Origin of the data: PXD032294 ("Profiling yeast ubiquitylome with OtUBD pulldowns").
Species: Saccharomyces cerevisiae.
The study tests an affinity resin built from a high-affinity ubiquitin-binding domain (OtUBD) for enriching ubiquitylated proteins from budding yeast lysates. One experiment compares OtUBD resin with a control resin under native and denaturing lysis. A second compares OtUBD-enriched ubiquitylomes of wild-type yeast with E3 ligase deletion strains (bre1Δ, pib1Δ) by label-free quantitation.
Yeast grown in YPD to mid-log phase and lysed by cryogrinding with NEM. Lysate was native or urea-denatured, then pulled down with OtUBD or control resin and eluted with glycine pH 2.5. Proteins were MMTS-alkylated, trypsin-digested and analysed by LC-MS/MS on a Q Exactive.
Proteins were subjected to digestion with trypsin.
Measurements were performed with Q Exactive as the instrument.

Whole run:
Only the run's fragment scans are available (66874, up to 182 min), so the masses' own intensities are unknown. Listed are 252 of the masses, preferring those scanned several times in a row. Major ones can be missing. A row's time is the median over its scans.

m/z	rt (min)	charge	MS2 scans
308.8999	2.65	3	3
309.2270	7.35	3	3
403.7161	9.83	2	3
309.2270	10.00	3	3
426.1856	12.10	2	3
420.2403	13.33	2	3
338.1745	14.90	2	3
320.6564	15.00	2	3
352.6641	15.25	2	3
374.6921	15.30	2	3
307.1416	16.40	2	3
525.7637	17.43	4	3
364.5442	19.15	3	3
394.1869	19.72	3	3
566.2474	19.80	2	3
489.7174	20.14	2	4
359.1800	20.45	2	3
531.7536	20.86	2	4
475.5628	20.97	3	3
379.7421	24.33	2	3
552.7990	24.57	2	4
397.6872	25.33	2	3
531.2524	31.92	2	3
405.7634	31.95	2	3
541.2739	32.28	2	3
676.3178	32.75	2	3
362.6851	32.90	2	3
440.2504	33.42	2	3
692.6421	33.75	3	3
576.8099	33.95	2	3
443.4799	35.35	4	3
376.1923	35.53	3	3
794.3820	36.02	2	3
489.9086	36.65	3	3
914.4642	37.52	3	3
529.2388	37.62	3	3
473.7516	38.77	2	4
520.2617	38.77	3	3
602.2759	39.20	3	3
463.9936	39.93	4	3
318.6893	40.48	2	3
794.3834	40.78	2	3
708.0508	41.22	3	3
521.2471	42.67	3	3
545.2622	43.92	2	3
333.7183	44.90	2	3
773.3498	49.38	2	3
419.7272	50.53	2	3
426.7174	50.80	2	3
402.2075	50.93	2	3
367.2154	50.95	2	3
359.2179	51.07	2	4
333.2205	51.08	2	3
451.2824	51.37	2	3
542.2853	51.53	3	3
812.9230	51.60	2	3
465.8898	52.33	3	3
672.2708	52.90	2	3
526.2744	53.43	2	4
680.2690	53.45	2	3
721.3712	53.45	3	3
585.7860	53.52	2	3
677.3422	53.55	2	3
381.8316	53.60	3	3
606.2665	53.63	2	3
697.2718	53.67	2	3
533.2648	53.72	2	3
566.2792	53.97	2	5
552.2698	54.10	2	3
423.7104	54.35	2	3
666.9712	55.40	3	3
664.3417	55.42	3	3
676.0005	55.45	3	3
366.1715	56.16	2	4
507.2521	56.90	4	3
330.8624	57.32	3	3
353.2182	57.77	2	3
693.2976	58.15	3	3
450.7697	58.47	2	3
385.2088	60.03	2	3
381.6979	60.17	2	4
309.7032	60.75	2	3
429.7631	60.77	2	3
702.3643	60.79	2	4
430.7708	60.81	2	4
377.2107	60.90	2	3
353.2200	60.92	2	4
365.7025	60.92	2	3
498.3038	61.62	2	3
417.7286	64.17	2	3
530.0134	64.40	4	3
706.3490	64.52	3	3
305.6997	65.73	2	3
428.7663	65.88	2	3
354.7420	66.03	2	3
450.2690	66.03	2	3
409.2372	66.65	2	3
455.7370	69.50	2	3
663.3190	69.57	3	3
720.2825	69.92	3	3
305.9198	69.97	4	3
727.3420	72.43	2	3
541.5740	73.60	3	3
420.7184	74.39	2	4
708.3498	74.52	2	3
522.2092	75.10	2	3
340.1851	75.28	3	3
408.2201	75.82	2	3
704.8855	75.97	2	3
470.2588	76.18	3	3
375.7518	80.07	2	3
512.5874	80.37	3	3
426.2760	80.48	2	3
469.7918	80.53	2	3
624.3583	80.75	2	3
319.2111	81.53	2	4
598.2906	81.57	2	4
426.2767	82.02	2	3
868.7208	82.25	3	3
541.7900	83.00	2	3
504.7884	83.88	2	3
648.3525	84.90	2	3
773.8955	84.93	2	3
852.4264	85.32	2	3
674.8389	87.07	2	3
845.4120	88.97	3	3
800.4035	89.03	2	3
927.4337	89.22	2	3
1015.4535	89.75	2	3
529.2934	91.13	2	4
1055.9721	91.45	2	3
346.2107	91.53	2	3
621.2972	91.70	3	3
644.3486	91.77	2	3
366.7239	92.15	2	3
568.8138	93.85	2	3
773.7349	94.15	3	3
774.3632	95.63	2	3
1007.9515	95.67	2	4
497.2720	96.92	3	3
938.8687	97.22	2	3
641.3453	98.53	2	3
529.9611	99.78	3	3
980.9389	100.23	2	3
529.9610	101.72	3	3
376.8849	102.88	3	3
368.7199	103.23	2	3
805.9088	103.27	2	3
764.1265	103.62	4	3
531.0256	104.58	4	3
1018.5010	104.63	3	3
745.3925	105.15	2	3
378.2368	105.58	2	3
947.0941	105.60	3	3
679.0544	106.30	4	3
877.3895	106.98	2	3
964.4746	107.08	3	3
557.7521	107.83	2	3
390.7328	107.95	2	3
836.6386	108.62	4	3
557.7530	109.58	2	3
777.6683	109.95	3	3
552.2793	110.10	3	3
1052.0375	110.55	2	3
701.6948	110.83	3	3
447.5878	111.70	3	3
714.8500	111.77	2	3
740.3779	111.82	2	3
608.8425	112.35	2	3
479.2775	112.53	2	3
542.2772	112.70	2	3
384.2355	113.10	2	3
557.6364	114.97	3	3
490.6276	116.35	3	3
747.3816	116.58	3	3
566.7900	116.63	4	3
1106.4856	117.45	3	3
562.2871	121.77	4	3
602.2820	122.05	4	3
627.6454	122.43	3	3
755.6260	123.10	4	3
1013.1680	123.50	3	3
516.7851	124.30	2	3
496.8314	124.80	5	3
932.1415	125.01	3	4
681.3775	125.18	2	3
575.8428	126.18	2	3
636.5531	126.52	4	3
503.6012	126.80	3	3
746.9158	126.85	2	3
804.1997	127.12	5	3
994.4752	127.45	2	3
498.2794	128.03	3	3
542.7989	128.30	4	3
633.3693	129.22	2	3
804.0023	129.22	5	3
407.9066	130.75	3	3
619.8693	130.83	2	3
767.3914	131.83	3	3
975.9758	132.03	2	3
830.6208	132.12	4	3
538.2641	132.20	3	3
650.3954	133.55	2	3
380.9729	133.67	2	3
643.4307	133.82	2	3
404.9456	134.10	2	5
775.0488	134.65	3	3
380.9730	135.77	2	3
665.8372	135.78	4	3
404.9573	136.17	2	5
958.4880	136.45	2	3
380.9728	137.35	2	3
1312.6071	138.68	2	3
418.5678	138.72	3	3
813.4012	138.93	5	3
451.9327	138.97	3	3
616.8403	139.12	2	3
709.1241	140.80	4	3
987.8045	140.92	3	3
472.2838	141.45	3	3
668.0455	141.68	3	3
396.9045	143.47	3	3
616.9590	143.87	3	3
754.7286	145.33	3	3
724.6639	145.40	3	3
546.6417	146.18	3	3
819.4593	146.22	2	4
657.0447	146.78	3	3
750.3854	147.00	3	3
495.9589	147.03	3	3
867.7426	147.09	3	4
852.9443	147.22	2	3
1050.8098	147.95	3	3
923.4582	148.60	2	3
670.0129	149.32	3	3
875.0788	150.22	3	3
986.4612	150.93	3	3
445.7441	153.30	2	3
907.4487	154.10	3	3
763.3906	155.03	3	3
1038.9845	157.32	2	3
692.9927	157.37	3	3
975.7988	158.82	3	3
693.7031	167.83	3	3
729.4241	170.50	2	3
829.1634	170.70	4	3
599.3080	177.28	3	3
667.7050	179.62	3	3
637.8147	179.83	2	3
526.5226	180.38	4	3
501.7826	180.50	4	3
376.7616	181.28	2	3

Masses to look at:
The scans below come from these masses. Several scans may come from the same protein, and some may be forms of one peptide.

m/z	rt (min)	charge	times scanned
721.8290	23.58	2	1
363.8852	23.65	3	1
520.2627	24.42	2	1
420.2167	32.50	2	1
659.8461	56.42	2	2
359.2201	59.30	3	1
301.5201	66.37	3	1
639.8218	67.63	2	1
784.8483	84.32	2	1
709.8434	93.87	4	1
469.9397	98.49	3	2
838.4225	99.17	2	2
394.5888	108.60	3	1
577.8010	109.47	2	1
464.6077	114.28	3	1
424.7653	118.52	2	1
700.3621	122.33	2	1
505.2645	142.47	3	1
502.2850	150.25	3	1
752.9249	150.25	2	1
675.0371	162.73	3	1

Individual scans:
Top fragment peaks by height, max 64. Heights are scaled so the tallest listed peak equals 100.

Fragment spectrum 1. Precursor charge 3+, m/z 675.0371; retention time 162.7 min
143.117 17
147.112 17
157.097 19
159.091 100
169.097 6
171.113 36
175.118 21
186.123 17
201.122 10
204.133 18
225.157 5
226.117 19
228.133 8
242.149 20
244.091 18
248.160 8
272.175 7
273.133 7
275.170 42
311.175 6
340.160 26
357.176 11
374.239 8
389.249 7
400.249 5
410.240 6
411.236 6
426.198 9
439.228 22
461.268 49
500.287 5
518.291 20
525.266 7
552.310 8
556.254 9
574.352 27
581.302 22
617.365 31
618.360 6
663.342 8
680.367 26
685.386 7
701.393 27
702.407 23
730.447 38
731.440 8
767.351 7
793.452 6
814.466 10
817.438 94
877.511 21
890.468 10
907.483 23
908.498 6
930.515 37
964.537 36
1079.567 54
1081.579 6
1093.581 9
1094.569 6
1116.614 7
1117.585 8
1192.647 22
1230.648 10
Assignment: VAAPQNVLNWIDQISVAGK
Match confidence: 99%
Peak identities:
* 143.117 = a2
* 147.112 = y1
* 159.091 = immonium W
* 169.097 = int. AP
* 171.113 = b2
* 186.123 = y2-H2O
* 201.122 = int. IS
* 204.133 = y2
* 226.117 = int. PQ
* 228.133 = int. LN
* 242.149 = b3
* 244.091 = int. DQ
* 275.170 = y3
* 340.160 = int. PQN
* 357.176 = int. IDQ
* 374.239 = y4
* 439.228 = int. PQNV
* 461.268 = y5
* 552.310 = int. PQNVL
* 574.352 = y6
* 581.302 = b6
* 663.342 = b7-NH3
* 680.367 = b7
* 685.386 = y7-NH3
* 702.407 = y7
* 793.452 = b8
* 817.438 = y8
* 890.468 = b9-NH3
* 907.483 = b9
* 930.515 = y9
* 1093.581 = b10
* 1116.614 = y10
* 1230.648 = y11

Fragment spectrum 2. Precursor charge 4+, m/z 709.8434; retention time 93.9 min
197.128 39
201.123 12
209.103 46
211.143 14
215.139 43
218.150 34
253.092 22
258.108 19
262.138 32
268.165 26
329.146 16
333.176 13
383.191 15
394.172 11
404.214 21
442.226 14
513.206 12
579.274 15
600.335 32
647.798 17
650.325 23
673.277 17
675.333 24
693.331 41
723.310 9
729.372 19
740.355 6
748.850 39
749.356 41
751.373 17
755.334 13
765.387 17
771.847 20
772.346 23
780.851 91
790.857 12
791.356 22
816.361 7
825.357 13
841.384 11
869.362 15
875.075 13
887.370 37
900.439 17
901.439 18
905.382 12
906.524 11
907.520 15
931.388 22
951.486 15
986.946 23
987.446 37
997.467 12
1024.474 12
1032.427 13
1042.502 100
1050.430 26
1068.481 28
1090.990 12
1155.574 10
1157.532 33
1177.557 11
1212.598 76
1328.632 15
Assignment: ITAADALAHPYSAPYHDPTDEPVADAK
Match confidence: 90%
Peak identities:
* 197.128 = b2-H2O
* 201.123 = y2-NH3
* 215.139 = b2
* 218.150 = y2
* 258.108 = int. AAD
* 268.165 = b3-H2O
* 329.146 = int. AADA
* 333.176 = y3
* 383.191 = int. PVAD
* 404.214 = y4
* 513.206 = int. PYHD
* 579.274 = y11++
* 600.335 = y6
* 647.798 = y12++
* 729.372 = y7
* 986.946 = y18++
* 987.446 = y18++ M+1
* 1042.502 = y10
* 1090.990 = y20++
* 1157.532 = y11

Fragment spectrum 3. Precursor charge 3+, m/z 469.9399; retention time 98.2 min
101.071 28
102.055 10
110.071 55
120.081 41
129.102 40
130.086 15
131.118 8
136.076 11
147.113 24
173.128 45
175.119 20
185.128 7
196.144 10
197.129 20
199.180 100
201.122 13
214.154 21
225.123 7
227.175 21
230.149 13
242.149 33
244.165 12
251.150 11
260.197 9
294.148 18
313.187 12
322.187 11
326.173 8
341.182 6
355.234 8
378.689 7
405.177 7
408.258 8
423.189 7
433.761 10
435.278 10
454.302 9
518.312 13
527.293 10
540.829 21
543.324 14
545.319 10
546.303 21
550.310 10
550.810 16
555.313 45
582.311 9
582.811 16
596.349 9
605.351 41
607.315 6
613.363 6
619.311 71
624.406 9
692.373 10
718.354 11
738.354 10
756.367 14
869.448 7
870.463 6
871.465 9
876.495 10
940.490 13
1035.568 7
Assignment: LLQLALHPVEM[Oxidation]K
Match confidence: 99%
Peak identities:
* 101.071 = immonium Q
* 102.055 = immonium E
* 110.071 = immonium H
* 129.102 = y1-H2O
* 130.086 = y1-NH3
* 147.113 = y1
* 199.180 = a2
* 227.175 = b2
* 230.149 = y2-CH4SO
* 294.148 = y2
* 313.187 = int. QLA
* 322.187 = int. ALH
* 326.173 = int. PVE
* 355.234 = b3
* 378.689 = y6++
* 405.177 = y3-H2O
* 423.189 = y3
* 527.293 = y9++
* 555.313 = y5-CH4SO
* 582.311 = y10-H2O++
* 582.811 = y10-NH3++
* 619.311 = y5
* 692.373 = y6-CH4SO
* 738.354 = y6-H2O
* 756.367 = y6
* 869.448 = y7
* 876.495 = y8-CH4SO
* 940.490 = y8
* 1035.568 = y9-H2O

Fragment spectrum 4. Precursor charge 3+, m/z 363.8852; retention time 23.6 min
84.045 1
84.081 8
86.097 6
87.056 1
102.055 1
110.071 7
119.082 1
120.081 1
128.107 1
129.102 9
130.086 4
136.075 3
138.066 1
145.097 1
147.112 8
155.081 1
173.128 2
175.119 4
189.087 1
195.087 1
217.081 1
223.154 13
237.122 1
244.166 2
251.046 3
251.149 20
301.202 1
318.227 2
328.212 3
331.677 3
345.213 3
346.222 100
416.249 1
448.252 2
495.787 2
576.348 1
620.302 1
Assignment: VTANKKPGFK
Match confidence: 90%
Peak identities:
* 84.081 = immonium K-NH3
* 87.056 = immonium N
* 120.081 = immonium F
* 129.102 = y1-H2O
* 130.086 = y1-NH3
* 147.112 = y1
* 173.128 = a2
* 244.166 = a3
* 448.252 = y4
* 495.787 = y9++
* 576.348 = y5

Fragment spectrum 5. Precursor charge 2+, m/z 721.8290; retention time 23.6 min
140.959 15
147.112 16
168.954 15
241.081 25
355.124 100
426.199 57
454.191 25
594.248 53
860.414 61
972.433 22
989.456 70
Assignment: [Gln->pyro-Glu]-QENVEENNNNKK
Match confidence: 90%
Peak identities:
* 147.112 = y1
* 241.081 = b2
* 355.124 = b3
* 426.199 = a4
* 454.191 = b4
* 860.414 = y7
* 972.433 = y8-NH3
* 989.456 = y8

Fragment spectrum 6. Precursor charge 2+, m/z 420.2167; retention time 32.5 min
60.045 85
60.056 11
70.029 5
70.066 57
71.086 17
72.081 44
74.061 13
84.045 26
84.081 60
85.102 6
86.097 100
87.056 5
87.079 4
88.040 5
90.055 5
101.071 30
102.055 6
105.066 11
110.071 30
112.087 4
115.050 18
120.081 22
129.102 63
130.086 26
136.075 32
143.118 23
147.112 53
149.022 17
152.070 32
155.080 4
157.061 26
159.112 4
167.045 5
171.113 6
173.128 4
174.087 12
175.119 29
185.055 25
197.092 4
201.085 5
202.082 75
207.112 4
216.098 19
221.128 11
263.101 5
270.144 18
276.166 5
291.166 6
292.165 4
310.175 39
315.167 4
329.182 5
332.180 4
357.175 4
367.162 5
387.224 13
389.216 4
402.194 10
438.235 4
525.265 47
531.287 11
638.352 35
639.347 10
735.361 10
Assignment: SNLSQYK
Match confidence: 99%
Peak identities:
* 60.045 = a1
* 84.045 = immonium Q-NH3
* 84.081 = immonium K-NH3
* 86.097 = immonium L/I
* 87.056 = immonium N
* 101.071 = immonium Q
* 129.102 = y1-H2O
* 130.086 = y1-NH3
* 136.075 = immonium Y
* 147.112 = y1
* 174.087 = a2
* 185.055 = b2-NH3
* 202.082 = b2
* 216.098 = int. SQ
* 292.165 = y2-H2O
* 310.175 = y2
* 315.167 = b3
* 329.182 = int. LSQ
* 402.194 = b4
* 438.235 = y3
* 525.265 = y4
* 638.352 = y5
* 735.361 = y6-NH3

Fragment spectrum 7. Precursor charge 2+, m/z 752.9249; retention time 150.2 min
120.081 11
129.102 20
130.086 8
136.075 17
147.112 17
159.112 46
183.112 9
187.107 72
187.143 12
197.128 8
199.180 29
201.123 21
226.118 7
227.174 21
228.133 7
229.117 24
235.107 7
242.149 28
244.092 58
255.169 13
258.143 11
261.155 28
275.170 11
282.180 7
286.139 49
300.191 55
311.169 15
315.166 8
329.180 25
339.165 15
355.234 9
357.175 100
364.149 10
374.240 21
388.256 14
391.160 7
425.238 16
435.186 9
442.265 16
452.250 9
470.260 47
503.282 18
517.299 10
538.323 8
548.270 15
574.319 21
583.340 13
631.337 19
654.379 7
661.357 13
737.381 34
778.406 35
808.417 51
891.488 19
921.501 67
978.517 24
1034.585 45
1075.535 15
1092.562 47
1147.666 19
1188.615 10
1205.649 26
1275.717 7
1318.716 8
Assignment: SVILNSLFNEIQK
Match confidence: 99%
Peak identities:
* 120.081 = immonium F
* 129.102 = y1-H2O
* 130.086 = y1-NH3
* 147.112 = y1
* 159.112 = a2
* 187.107 = b2
* 258.143 = y2-NH3
* 275.170 = y2
* 282.180 = b3-H2O
* 300.191 = b3
* 315.166 = int. LNS
* 388.256 = y3
* 391.160 = int. FNE
* 517.299 = y4
* 631.337 = y5
* 778.406 = y6
* 891.488 = y7
* 978.517 = y8
* 1075.535 = y9-NH3
* 1092.562 = y9
* 1188.615 = y10-NH3
* 1205.649 = y10
Probably mixed in: IDGALILAYAELNK (2+, m/z 752.43): b2 229.117, y2 261.155, b3 286.139, b4 357.175, y3 374.240, b5 470.260, y4 503.282, y5 574.319, b6 583.340, y6 737.381, y7 808.417, y8 921.501, y9 1034.585, y10 1147.666, y12 1275.717

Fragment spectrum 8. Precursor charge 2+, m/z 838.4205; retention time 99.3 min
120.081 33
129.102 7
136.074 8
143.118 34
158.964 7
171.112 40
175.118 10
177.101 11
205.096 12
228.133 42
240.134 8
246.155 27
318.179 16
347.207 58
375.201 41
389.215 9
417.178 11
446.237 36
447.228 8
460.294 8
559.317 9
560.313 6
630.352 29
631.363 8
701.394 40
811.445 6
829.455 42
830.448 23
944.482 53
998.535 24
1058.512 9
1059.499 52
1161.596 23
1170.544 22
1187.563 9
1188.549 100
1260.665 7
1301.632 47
Assignment: AVGFIEDN[Deamidated]QAAIAEAR
Match confidence: 90%
Close rivals: AVGFIEDNQ[Deamidated]AAIAEAR, probability 5%
Positional isomers that this scan does not fully resolve.
Peak identities (top candidate):
* 120.081 = immonium F
* 143.118 = a2
* 171.112 = b2
* 175.118 = y1
* 177.101 = int. GF-CO
* 205.096 = int. GF
* 228.133 = b3
* 246.155 = y2
* 318.179 = int. GFI
* 347.207 = a4
* 375.201 = b4
* 446.237 = y4
* 559.317 = y5
* 630.352 = y6
* 701.394 = y7
* 811.445 = y8-H2O
* 829.455 = y8
* 944.482 = y9
* 1059.499 = y10
* 1170.544 = y11-H2O
* 1188.549 = y11
* 1301.632 = b13

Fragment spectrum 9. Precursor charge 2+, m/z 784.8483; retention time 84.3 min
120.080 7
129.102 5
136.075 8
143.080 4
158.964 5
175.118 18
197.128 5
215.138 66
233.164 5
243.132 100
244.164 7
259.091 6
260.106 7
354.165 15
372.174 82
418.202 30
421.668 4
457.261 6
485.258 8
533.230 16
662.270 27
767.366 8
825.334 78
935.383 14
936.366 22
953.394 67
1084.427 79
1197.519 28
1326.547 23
Assignment: LEELMQYEDNER
Match confidence: 99%
Peak identities:
* 136.075 = immonium Y
* 175.118 = y1
* 215.138 = a2
* 243.132 = b2
* 259.091 = int. EE
* 260.106 = int. MQ
* 354.165 = b3-H2O
* 372.174 = b3
* 418.202 = y3
* 457.261 = a4
* 485.258 = b4
* 533.230 = y4
* 662.270 = y5
* 825.334 = y6
* 935.383 = y7-H2O
* 936.366 = y7-NH3
* 953.394 = y7
* 1084.427 = y8
* 1197.519 = y9
* 1326.547 = y10

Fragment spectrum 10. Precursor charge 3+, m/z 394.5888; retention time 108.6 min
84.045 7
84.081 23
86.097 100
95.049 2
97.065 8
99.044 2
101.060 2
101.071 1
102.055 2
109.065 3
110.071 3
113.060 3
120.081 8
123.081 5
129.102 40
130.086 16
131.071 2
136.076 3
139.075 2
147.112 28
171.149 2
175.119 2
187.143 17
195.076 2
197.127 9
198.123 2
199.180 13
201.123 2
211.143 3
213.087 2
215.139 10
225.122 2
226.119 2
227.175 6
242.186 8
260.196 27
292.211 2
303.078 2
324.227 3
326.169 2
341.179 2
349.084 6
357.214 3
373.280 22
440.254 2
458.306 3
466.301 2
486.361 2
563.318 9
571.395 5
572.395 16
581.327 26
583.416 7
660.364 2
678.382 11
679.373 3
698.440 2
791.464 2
Assignment: ELLKDPLILK
Match confidence: 99%
Peak identities:
* 84.045 = immonium E-H2O
* 84.081 = immonium K-NH3
* 86.097 = immonium L/I
* 102.055 = a1
* 129.102 = y1-H2O
* 130.086 = y1-NH3
* 147.112 = y1
* 187.143 = y3++
* 199.180 = int. LL-CO
* 211.143 = int. PL
* 213.087 = int. DP
* 215.139 = a2
* 225.122 = b2-H2O
* 227.175 = int. LL
* 242.186 = y2-H2O
* 260.196 = y2
* 292.211 = y5++
* 324.227 = int. PLI
* 326.169 = int. DPL
* 341.179 = int. KDP
* 357.214 = int. LKD
* 373.280 = y3
* 466.301 = b4-H2O
* 486.361 = y4
* 581.327 = b5-H2O
* 583.416 = y5
* 678.382 = b6-H2O
* 698.440 = y6
* 791.464 = b7-H2O

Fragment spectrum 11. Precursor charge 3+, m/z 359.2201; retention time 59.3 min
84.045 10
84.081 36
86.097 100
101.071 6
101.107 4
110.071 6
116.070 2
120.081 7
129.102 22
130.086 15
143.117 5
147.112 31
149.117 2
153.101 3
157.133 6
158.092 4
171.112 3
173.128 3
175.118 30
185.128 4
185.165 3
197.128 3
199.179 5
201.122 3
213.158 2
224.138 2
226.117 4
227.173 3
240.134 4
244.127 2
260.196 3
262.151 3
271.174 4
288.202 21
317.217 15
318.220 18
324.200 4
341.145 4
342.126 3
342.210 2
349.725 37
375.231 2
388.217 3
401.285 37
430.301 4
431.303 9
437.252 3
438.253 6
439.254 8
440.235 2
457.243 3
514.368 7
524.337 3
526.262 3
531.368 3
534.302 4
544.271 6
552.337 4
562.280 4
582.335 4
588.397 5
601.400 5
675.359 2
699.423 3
Assignment: KSTASSLLLR
Match confidence: 99%
Peak identities:
* 84.081 = immonium K-NH3
* 86.097 = immonium L/I
* 101.107 = a1
* 158.092 = y1-NH3
* 173.128 = int. SL-CO
* 175.118 = y1
* 199.179 = int. LL-CO
* 201.122 = int. SL
* 227.173 = int. LL
* 271.174 = y2-NH3
* 288.202 = y2
* 388.217 = b4
* 401.285 = y3
* 457.243 = b5-H2O
* 514.368 = y4
* 544.271 = b6-H2O
* 562.280 = b6
* 601.400 = y5
* 675.359 = b7

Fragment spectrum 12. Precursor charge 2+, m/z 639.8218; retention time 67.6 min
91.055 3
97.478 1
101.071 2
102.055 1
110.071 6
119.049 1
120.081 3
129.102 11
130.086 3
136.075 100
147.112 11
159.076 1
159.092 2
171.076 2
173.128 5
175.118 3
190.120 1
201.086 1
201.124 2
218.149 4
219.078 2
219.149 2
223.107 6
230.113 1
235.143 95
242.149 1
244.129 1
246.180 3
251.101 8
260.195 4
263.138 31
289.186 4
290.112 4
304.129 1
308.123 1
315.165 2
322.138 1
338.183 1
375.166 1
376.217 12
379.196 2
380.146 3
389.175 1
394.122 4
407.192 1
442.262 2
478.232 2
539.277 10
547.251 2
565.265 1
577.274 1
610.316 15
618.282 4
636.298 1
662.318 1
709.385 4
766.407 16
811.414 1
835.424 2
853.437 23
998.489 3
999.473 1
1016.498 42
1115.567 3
Assignment: YVYSGVAYSAAK
Match confidence: 99%
Peak identities:
* 129.102 = y1-H2O
* 130.086 = y1-NH3
* 136.075 = immonium Y
* 147.112 = y1
* 159.076 = int. SA
* 201.124 = y2-NH3
* 218.149 = y2
* 223.107 = int. YS-CO
* 230.113 = int. SAA
* 235.143 = a2
* 244.129 = int. SGV
* 251.101 = int. YS
* 263.138 = b2
* 289.186 = y3
* 290.112 = int. YSG-H2O
* 304.129 = int. AYS-H2O
* 308.123 = int. YSG
* 315.165 = int. SGVA
* 322.138 = int. AYS
* 376.217 = y4
* 407.192 = int. VYSG
* 539.277 = y5
* 610.316 = y6
* 709.385 = y7
* 766.407 = y8
* 835.424 = y9-H2O
* 853.437 = y9
* 998.489 = y10-H2O
* 999.473 = y10-NH3
* 1016.498 = y10
* 1115.567 = y11

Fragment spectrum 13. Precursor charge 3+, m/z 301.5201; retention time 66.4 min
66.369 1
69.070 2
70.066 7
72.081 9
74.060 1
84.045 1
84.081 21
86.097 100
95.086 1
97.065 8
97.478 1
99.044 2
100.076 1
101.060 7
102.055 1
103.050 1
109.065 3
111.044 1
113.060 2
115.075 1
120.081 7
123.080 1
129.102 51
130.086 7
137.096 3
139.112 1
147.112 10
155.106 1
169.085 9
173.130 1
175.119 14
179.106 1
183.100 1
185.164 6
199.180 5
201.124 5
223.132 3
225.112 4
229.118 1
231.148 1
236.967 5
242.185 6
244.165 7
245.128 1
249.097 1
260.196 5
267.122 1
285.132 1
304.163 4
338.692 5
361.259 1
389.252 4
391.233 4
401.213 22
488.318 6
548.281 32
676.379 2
Assignment: LLKFPER
Match confidence: 98%
Peak identities:
* 70.066 = immonium P
* 84.045 = immonium E-H2O
* 84.081 = immonium K-NH3
* 86.097 = immonium L/I
* 102.055 = immonium E
* 120.081 = immonium F
* 175.119 = y1
* 199.180 = a2
* 242.185 = int. LK
* 245.128 = int. FP
* 304.163 = y2
* 338.692 = y5++
* 389.252 = int. LKF
* 401.213 = y3
* 548.281 = y4
* 676.379 = y5

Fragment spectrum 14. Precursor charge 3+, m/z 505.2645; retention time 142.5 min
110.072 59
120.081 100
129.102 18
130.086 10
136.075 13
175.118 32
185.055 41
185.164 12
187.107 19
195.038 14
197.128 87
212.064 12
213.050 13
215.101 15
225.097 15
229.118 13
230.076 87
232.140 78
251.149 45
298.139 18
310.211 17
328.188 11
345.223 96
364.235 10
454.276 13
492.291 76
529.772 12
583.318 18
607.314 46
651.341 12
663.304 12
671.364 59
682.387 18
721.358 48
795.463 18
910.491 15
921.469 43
Assignment: DNILHSLNDFIGR
Match confidence: 99%
Peak identities:
* 110.072 = immonium H
* 120.081 = immonium F
* 175.118 = y1
* 212.064 = b2-H2O
* 213.050 = b2-NH3
* 225.097 = int. HS
* 230.076 = b2
* 232.140 = y2
* 251.149 = int. LH
* 345.223 = y3
* 364.235 = int. ILH
* 492.291 = y4
* 529.772 = y9++
* 607.314 = y5
* 663.304 = b6-NH3
* 721.358 = y6
* 921.469 = y8

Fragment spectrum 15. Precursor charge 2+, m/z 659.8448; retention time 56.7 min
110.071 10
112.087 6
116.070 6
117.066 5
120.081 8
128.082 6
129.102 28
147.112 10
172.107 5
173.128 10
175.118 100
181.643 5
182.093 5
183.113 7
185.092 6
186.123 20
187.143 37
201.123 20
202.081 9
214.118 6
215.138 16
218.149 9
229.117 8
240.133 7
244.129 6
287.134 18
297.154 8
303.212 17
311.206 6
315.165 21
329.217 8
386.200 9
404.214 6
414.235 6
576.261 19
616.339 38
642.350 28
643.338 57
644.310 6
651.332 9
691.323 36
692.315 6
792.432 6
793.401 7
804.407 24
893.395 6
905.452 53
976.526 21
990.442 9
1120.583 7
Assignment: LSNVTLSAEQEK
Match confidence: 99%
Peak identities:
* 129.102 = y1-H2O
* 147.112 = y1
* 173.128 = a2
* 183.113 = b2-H2O
* 201.123 = b2
* 297.154 = b3-H2O
* 315.165 = b3
* 386.200 = y3-H2O
* 404.214 = y3
* 414.235 = b4
* 651.332 = p-NH3++
* 691.323 = y6
* 804.407 = y7
* 905.452 = y8

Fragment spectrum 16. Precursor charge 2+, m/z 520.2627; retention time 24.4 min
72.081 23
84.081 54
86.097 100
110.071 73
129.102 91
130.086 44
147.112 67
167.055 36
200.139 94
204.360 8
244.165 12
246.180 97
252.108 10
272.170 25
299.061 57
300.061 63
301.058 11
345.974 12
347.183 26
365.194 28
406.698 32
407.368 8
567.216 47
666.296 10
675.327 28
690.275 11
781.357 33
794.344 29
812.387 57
Assignment: NIHNAEDVK
Match confidence: 99%
Peak identities:
* 72.081 = immonium V
* 84.081 = immonium K-NH3
* 86.097 = immonium L/I
* 110.071 = immonium H
* 129.102 = y1-H2O
* 130.086 = y1-NH3
* 147.112 = y1
* 200.139 = a2
* 246.180 = y2
* 252.108 = int. HN
* 347.183 = b3-H2O
* 365.194 = b3
* 406.698 = y7++
* 675.327 = y6
* 794.344 = b7
* 812.387 = y7

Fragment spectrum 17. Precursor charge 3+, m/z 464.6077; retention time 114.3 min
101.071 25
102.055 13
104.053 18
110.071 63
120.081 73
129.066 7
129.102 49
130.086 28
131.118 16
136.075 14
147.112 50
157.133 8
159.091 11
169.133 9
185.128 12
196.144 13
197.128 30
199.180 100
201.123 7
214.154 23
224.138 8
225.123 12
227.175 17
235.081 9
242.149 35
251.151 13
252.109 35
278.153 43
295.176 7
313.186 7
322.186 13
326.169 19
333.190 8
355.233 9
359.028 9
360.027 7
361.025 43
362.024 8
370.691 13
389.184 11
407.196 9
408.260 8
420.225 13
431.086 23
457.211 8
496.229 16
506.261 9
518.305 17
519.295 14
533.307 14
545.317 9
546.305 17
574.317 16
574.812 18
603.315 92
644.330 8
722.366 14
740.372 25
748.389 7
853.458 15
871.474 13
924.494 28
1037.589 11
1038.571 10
Relative to scan 3, the neutral mass is about 16.00 Da lighter. The peaks in common include that scan's b2, b3 and y1. Moved by the same mass, divided by the ion's charge: that scan's y2 to 278.153, y3 to 407.196, y5 to 603.315, y6 to 740.372, y6++ to 370.691.
Assignment: LLQLALHPVEMK
Match confidence: 99%
Peak identities:
* 101.071 = immonium Q
* 102.055 = immonium E
* 104.053 = immonium M
* 110.071 = immonium H
* 129.102 = y1-H2O
* 130.086 = y1-NH3
* 147.112 = y1
* 157.133 = int. LA-CO
* 169.133 = int. PV-CO
* 185.128 = int. LA
* 197.128 = int. PV
* 199.180 = a2
* 214.154 = int. LQ-CO
* 227.175 = b2
* 242.149 = int. LQ
* 251.151 = int. LH
* 278.153 = y2
* 313.186 = int. QLA
* 322.186 = int. ALH
* 326.169 = int. PVE
* 355.233 = b3
* 370.691 = y6++
* 389.184 = y3-H2O
* 407.196 = y3
* 457.211 = int. PVEM
* 506.261 = y4
* 519.295 = y9++
* 574.317 = y10-H2O++
* 574.812 = y10-NH3++
* 603.315 = y5
* 722.366 = y6-H2O
* 740.372 = y6
* 853.458 = y7
* 924.494 = y8

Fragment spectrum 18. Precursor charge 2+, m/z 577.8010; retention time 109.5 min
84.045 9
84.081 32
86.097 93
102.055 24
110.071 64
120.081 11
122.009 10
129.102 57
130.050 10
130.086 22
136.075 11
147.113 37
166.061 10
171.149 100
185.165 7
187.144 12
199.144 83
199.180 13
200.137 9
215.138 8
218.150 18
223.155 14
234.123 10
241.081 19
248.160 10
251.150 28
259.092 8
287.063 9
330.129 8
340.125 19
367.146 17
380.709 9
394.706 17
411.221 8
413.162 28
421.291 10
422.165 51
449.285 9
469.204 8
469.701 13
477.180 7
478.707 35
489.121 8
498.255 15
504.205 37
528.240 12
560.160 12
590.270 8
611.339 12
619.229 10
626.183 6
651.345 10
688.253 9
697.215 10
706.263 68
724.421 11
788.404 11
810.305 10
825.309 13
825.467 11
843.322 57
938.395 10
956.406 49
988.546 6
Assignment: [Acetyl]-SEATLLSYTK
Match confidence: 99%
Peak identities:
* 84.045 = immonium E-H2O
* 84.081 = immonium K-NH3
* 86.097 = immonium L/I
* 102.055 = a1
* 129.102 = y1-H2O
* 130.050 = b1
* 130.086 = y1-NH3
* 136.075 = immonium Y
* 147.113 = y1
* 241.081 = b2-H2O
* 248.160 = y2
* 259.092 = b2
* 330.129 = b3
* 411.221 = y3
* 413.162 = b4-H2O
* 498.255 = y4
* 611.339 = y5
* 724.421 = y6
* 825.467 = y7

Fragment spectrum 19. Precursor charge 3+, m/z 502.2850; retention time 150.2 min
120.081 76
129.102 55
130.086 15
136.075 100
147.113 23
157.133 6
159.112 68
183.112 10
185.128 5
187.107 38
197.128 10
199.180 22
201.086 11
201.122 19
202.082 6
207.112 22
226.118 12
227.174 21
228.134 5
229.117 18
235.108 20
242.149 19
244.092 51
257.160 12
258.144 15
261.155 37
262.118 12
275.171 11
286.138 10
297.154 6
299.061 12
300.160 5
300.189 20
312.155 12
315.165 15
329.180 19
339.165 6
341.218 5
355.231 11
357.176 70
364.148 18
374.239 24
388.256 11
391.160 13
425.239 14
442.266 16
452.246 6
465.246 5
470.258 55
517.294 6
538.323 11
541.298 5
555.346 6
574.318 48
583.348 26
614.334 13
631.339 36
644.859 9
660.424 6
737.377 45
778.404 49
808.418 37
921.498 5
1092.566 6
Same neutral mass as scan 7, at another charge and at about the same time. Shared peaks include scan 7's b3, y1, y2, y3, y4, y5, y6 and y9.
Assignment: SVILNSLFNEIQK
Match confidence: 99%
Peak identities:
* 120.081 = immonium F
* 129.102 = y1-H2O
* 130.086 = y1-NH3
* 147.113 = y1
* 159.112 = a2
* 187.107 = b2
* 257.160 = y2-H2O
* 258.144 = y2-NH3
* 275.171 = y2
* 297.154 = int. LNS-H2O
* 300.189 = b3
* 315.165 = int. LNS
* 341.218 = int. ILN
* 388.256 = y3
* 391.160 = int. FNE
* 517.294 = y4
* 631.339 = y5
* 778.404 = y6
* 1092.566 = y9
Probably mixed in: IDGALILAYAELNK (3+, m/z 501.95): b2 229.117, y2 261.155, b3 286.138, b4 357.176, y3 374.239, b5 470.258, y5 574.318, y6 737.377, y7 808.418, y8 921.498

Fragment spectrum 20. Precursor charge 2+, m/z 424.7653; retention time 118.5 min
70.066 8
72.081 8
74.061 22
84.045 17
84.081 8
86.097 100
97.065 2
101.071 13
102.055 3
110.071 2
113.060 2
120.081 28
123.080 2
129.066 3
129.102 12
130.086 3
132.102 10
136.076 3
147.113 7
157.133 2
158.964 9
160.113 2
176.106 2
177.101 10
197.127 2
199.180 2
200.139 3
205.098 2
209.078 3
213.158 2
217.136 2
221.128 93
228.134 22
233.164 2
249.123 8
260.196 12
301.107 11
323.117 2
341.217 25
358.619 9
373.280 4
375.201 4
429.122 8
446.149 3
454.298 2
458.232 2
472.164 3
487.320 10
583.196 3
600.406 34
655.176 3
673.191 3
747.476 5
Assignment: TFLNLIK
Match confidence: 95%
Peak identities:
* 74.061 = a1
* 84.081 = immonium K-NH3
* 86.097 = immonium L/I
* 120.081 = immonium F
* 129.102 = y1-H2O
* 130.086 = y1-NH3
* 147.113 = y1
* 200.139 = int. LN-CO
* 221.128 = a2
* 228.134 = int. LN
* 249.123 = b2
* 260.196 = y2
* 341.217 = int. LNL
* 373.280 = y3
* 375.201 = int. FLN
* 487.320 = y4
* 600.406 = y5
* 747.476 = y6

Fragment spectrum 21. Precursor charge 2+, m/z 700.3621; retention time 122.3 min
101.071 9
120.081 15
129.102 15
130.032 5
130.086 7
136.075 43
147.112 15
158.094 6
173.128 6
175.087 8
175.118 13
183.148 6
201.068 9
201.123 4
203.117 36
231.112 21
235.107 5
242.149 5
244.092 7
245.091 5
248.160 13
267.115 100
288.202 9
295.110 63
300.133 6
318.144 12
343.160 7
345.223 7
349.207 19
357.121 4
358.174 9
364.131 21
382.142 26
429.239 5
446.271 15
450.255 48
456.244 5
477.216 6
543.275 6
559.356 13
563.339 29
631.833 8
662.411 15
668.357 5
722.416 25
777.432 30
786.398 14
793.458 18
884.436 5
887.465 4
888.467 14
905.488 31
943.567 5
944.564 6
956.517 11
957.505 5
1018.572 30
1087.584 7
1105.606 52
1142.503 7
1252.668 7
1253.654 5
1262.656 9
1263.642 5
Assignment: M[Oxidation]FSLQDVITTTK
Match confidence: 99%
Peak identities:
* 101.071 = immonium Q
* 120.081 = immonium F
* 129.102 = y1-H2O
* 130.086 = y1-NH3
* 147.112 = y1
* 173.128 = int. SL-CO
* 201.123 = int. SL
* 231.112 = b2-CH4SO
* 235.107 = int. FS
* 242.149 = int. LQ
* 244.092 = int. QD
* 248.160 = y2
* 267.115 = a2
* 295.110 = b2
* 318.144 = b3-CH4SO
* 343.160 = int. QDV
* 349.207 = y3
* 364.131 = b3-H2O
* 382.142 = b3
* 450.255 = y4
* 456.244 = int. LQDV
* 477.216 = b4-H2O
* 563.339 = y5
* 662.411 = y6
* 668.357 = p-CH4SO++
* 777.432 = y7
* 888.467 = y8-NH3
* 905.488 = y8
* 1018.572 = y9
* 1105.606 = y10
* 1252.668 = y11

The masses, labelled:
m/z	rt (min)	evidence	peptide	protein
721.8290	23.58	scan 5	[Gln->pyro-Glu]-QENVEENNNNKK	UBP14
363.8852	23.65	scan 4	VTANKKPGFK	UBP14
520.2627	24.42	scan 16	NIHNAEDVK	YPL245W
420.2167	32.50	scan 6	SNLSQYK	YPL245W
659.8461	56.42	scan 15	LSNVTLSAEQEK	YPL245W
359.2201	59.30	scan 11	KSTASSLLLR	CDC34
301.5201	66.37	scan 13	LLKFPER	CDC8
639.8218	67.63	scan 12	YVYSGVAYSAAK	CDC8
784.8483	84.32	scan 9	LEELMQYEDNER	LYS9
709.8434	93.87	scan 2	ITAADALAHPYSAPYHDPTDEPVADAK	HOG1
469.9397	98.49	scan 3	LLQLALHPVEM[Oxidation]K	ERG9
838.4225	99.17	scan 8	AVGFIEDN[Deamidated]QAAIAEAR (site uncertain)	a variant or close relative of PFK2
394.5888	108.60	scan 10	ELLKDPLILK	DSL1
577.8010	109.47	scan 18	[Acetyl]-SEATLLSYTK	TRP4
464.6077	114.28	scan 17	LLQLALHPVEMK	ERG9
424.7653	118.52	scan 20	TFLNLIK	DSL1
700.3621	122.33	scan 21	M[Oxidation]FSLQDVITTTK	ERG28
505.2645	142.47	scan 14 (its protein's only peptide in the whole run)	DNILHSLNDFIGR	MMM1 (rests on one peptide)
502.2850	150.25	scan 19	SVILNSLFNEIQK	YPL245W
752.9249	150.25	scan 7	SVILNSLFNEIQK	YPL245W
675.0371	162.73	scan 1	VAAPQNVLNWIDQISVAGK	YPL245W

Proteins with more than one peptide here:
- Scans 1, 6, 7, 15, 16 and 19: 5 peptides of Uncharacterized protein YPL245W (YPL245W, Q12179). These scans cover residues 35-46, 57-63, 83-95, 243-261 and 408-416 of its 454 residues.
- Scans 4 and 5: 2 peptides of Ubiquitin carboxyl-terminal hydrolase 14 (UBP14, P38237). These scans cover residues 86-97 and 508-517 of its 781 residues.
- Scans 10 and 20: 2 peptides of Protein transport protein DSL1 (DSL1, P53847). These scans cover residues 14-23 and 60-66 of its 754 residues.
- Scans 12 and 13: 2 peptides of Thymidylate kinase (CDC8, P00572). These scans cover residues 35-41 and 95-106 of its 216 residues.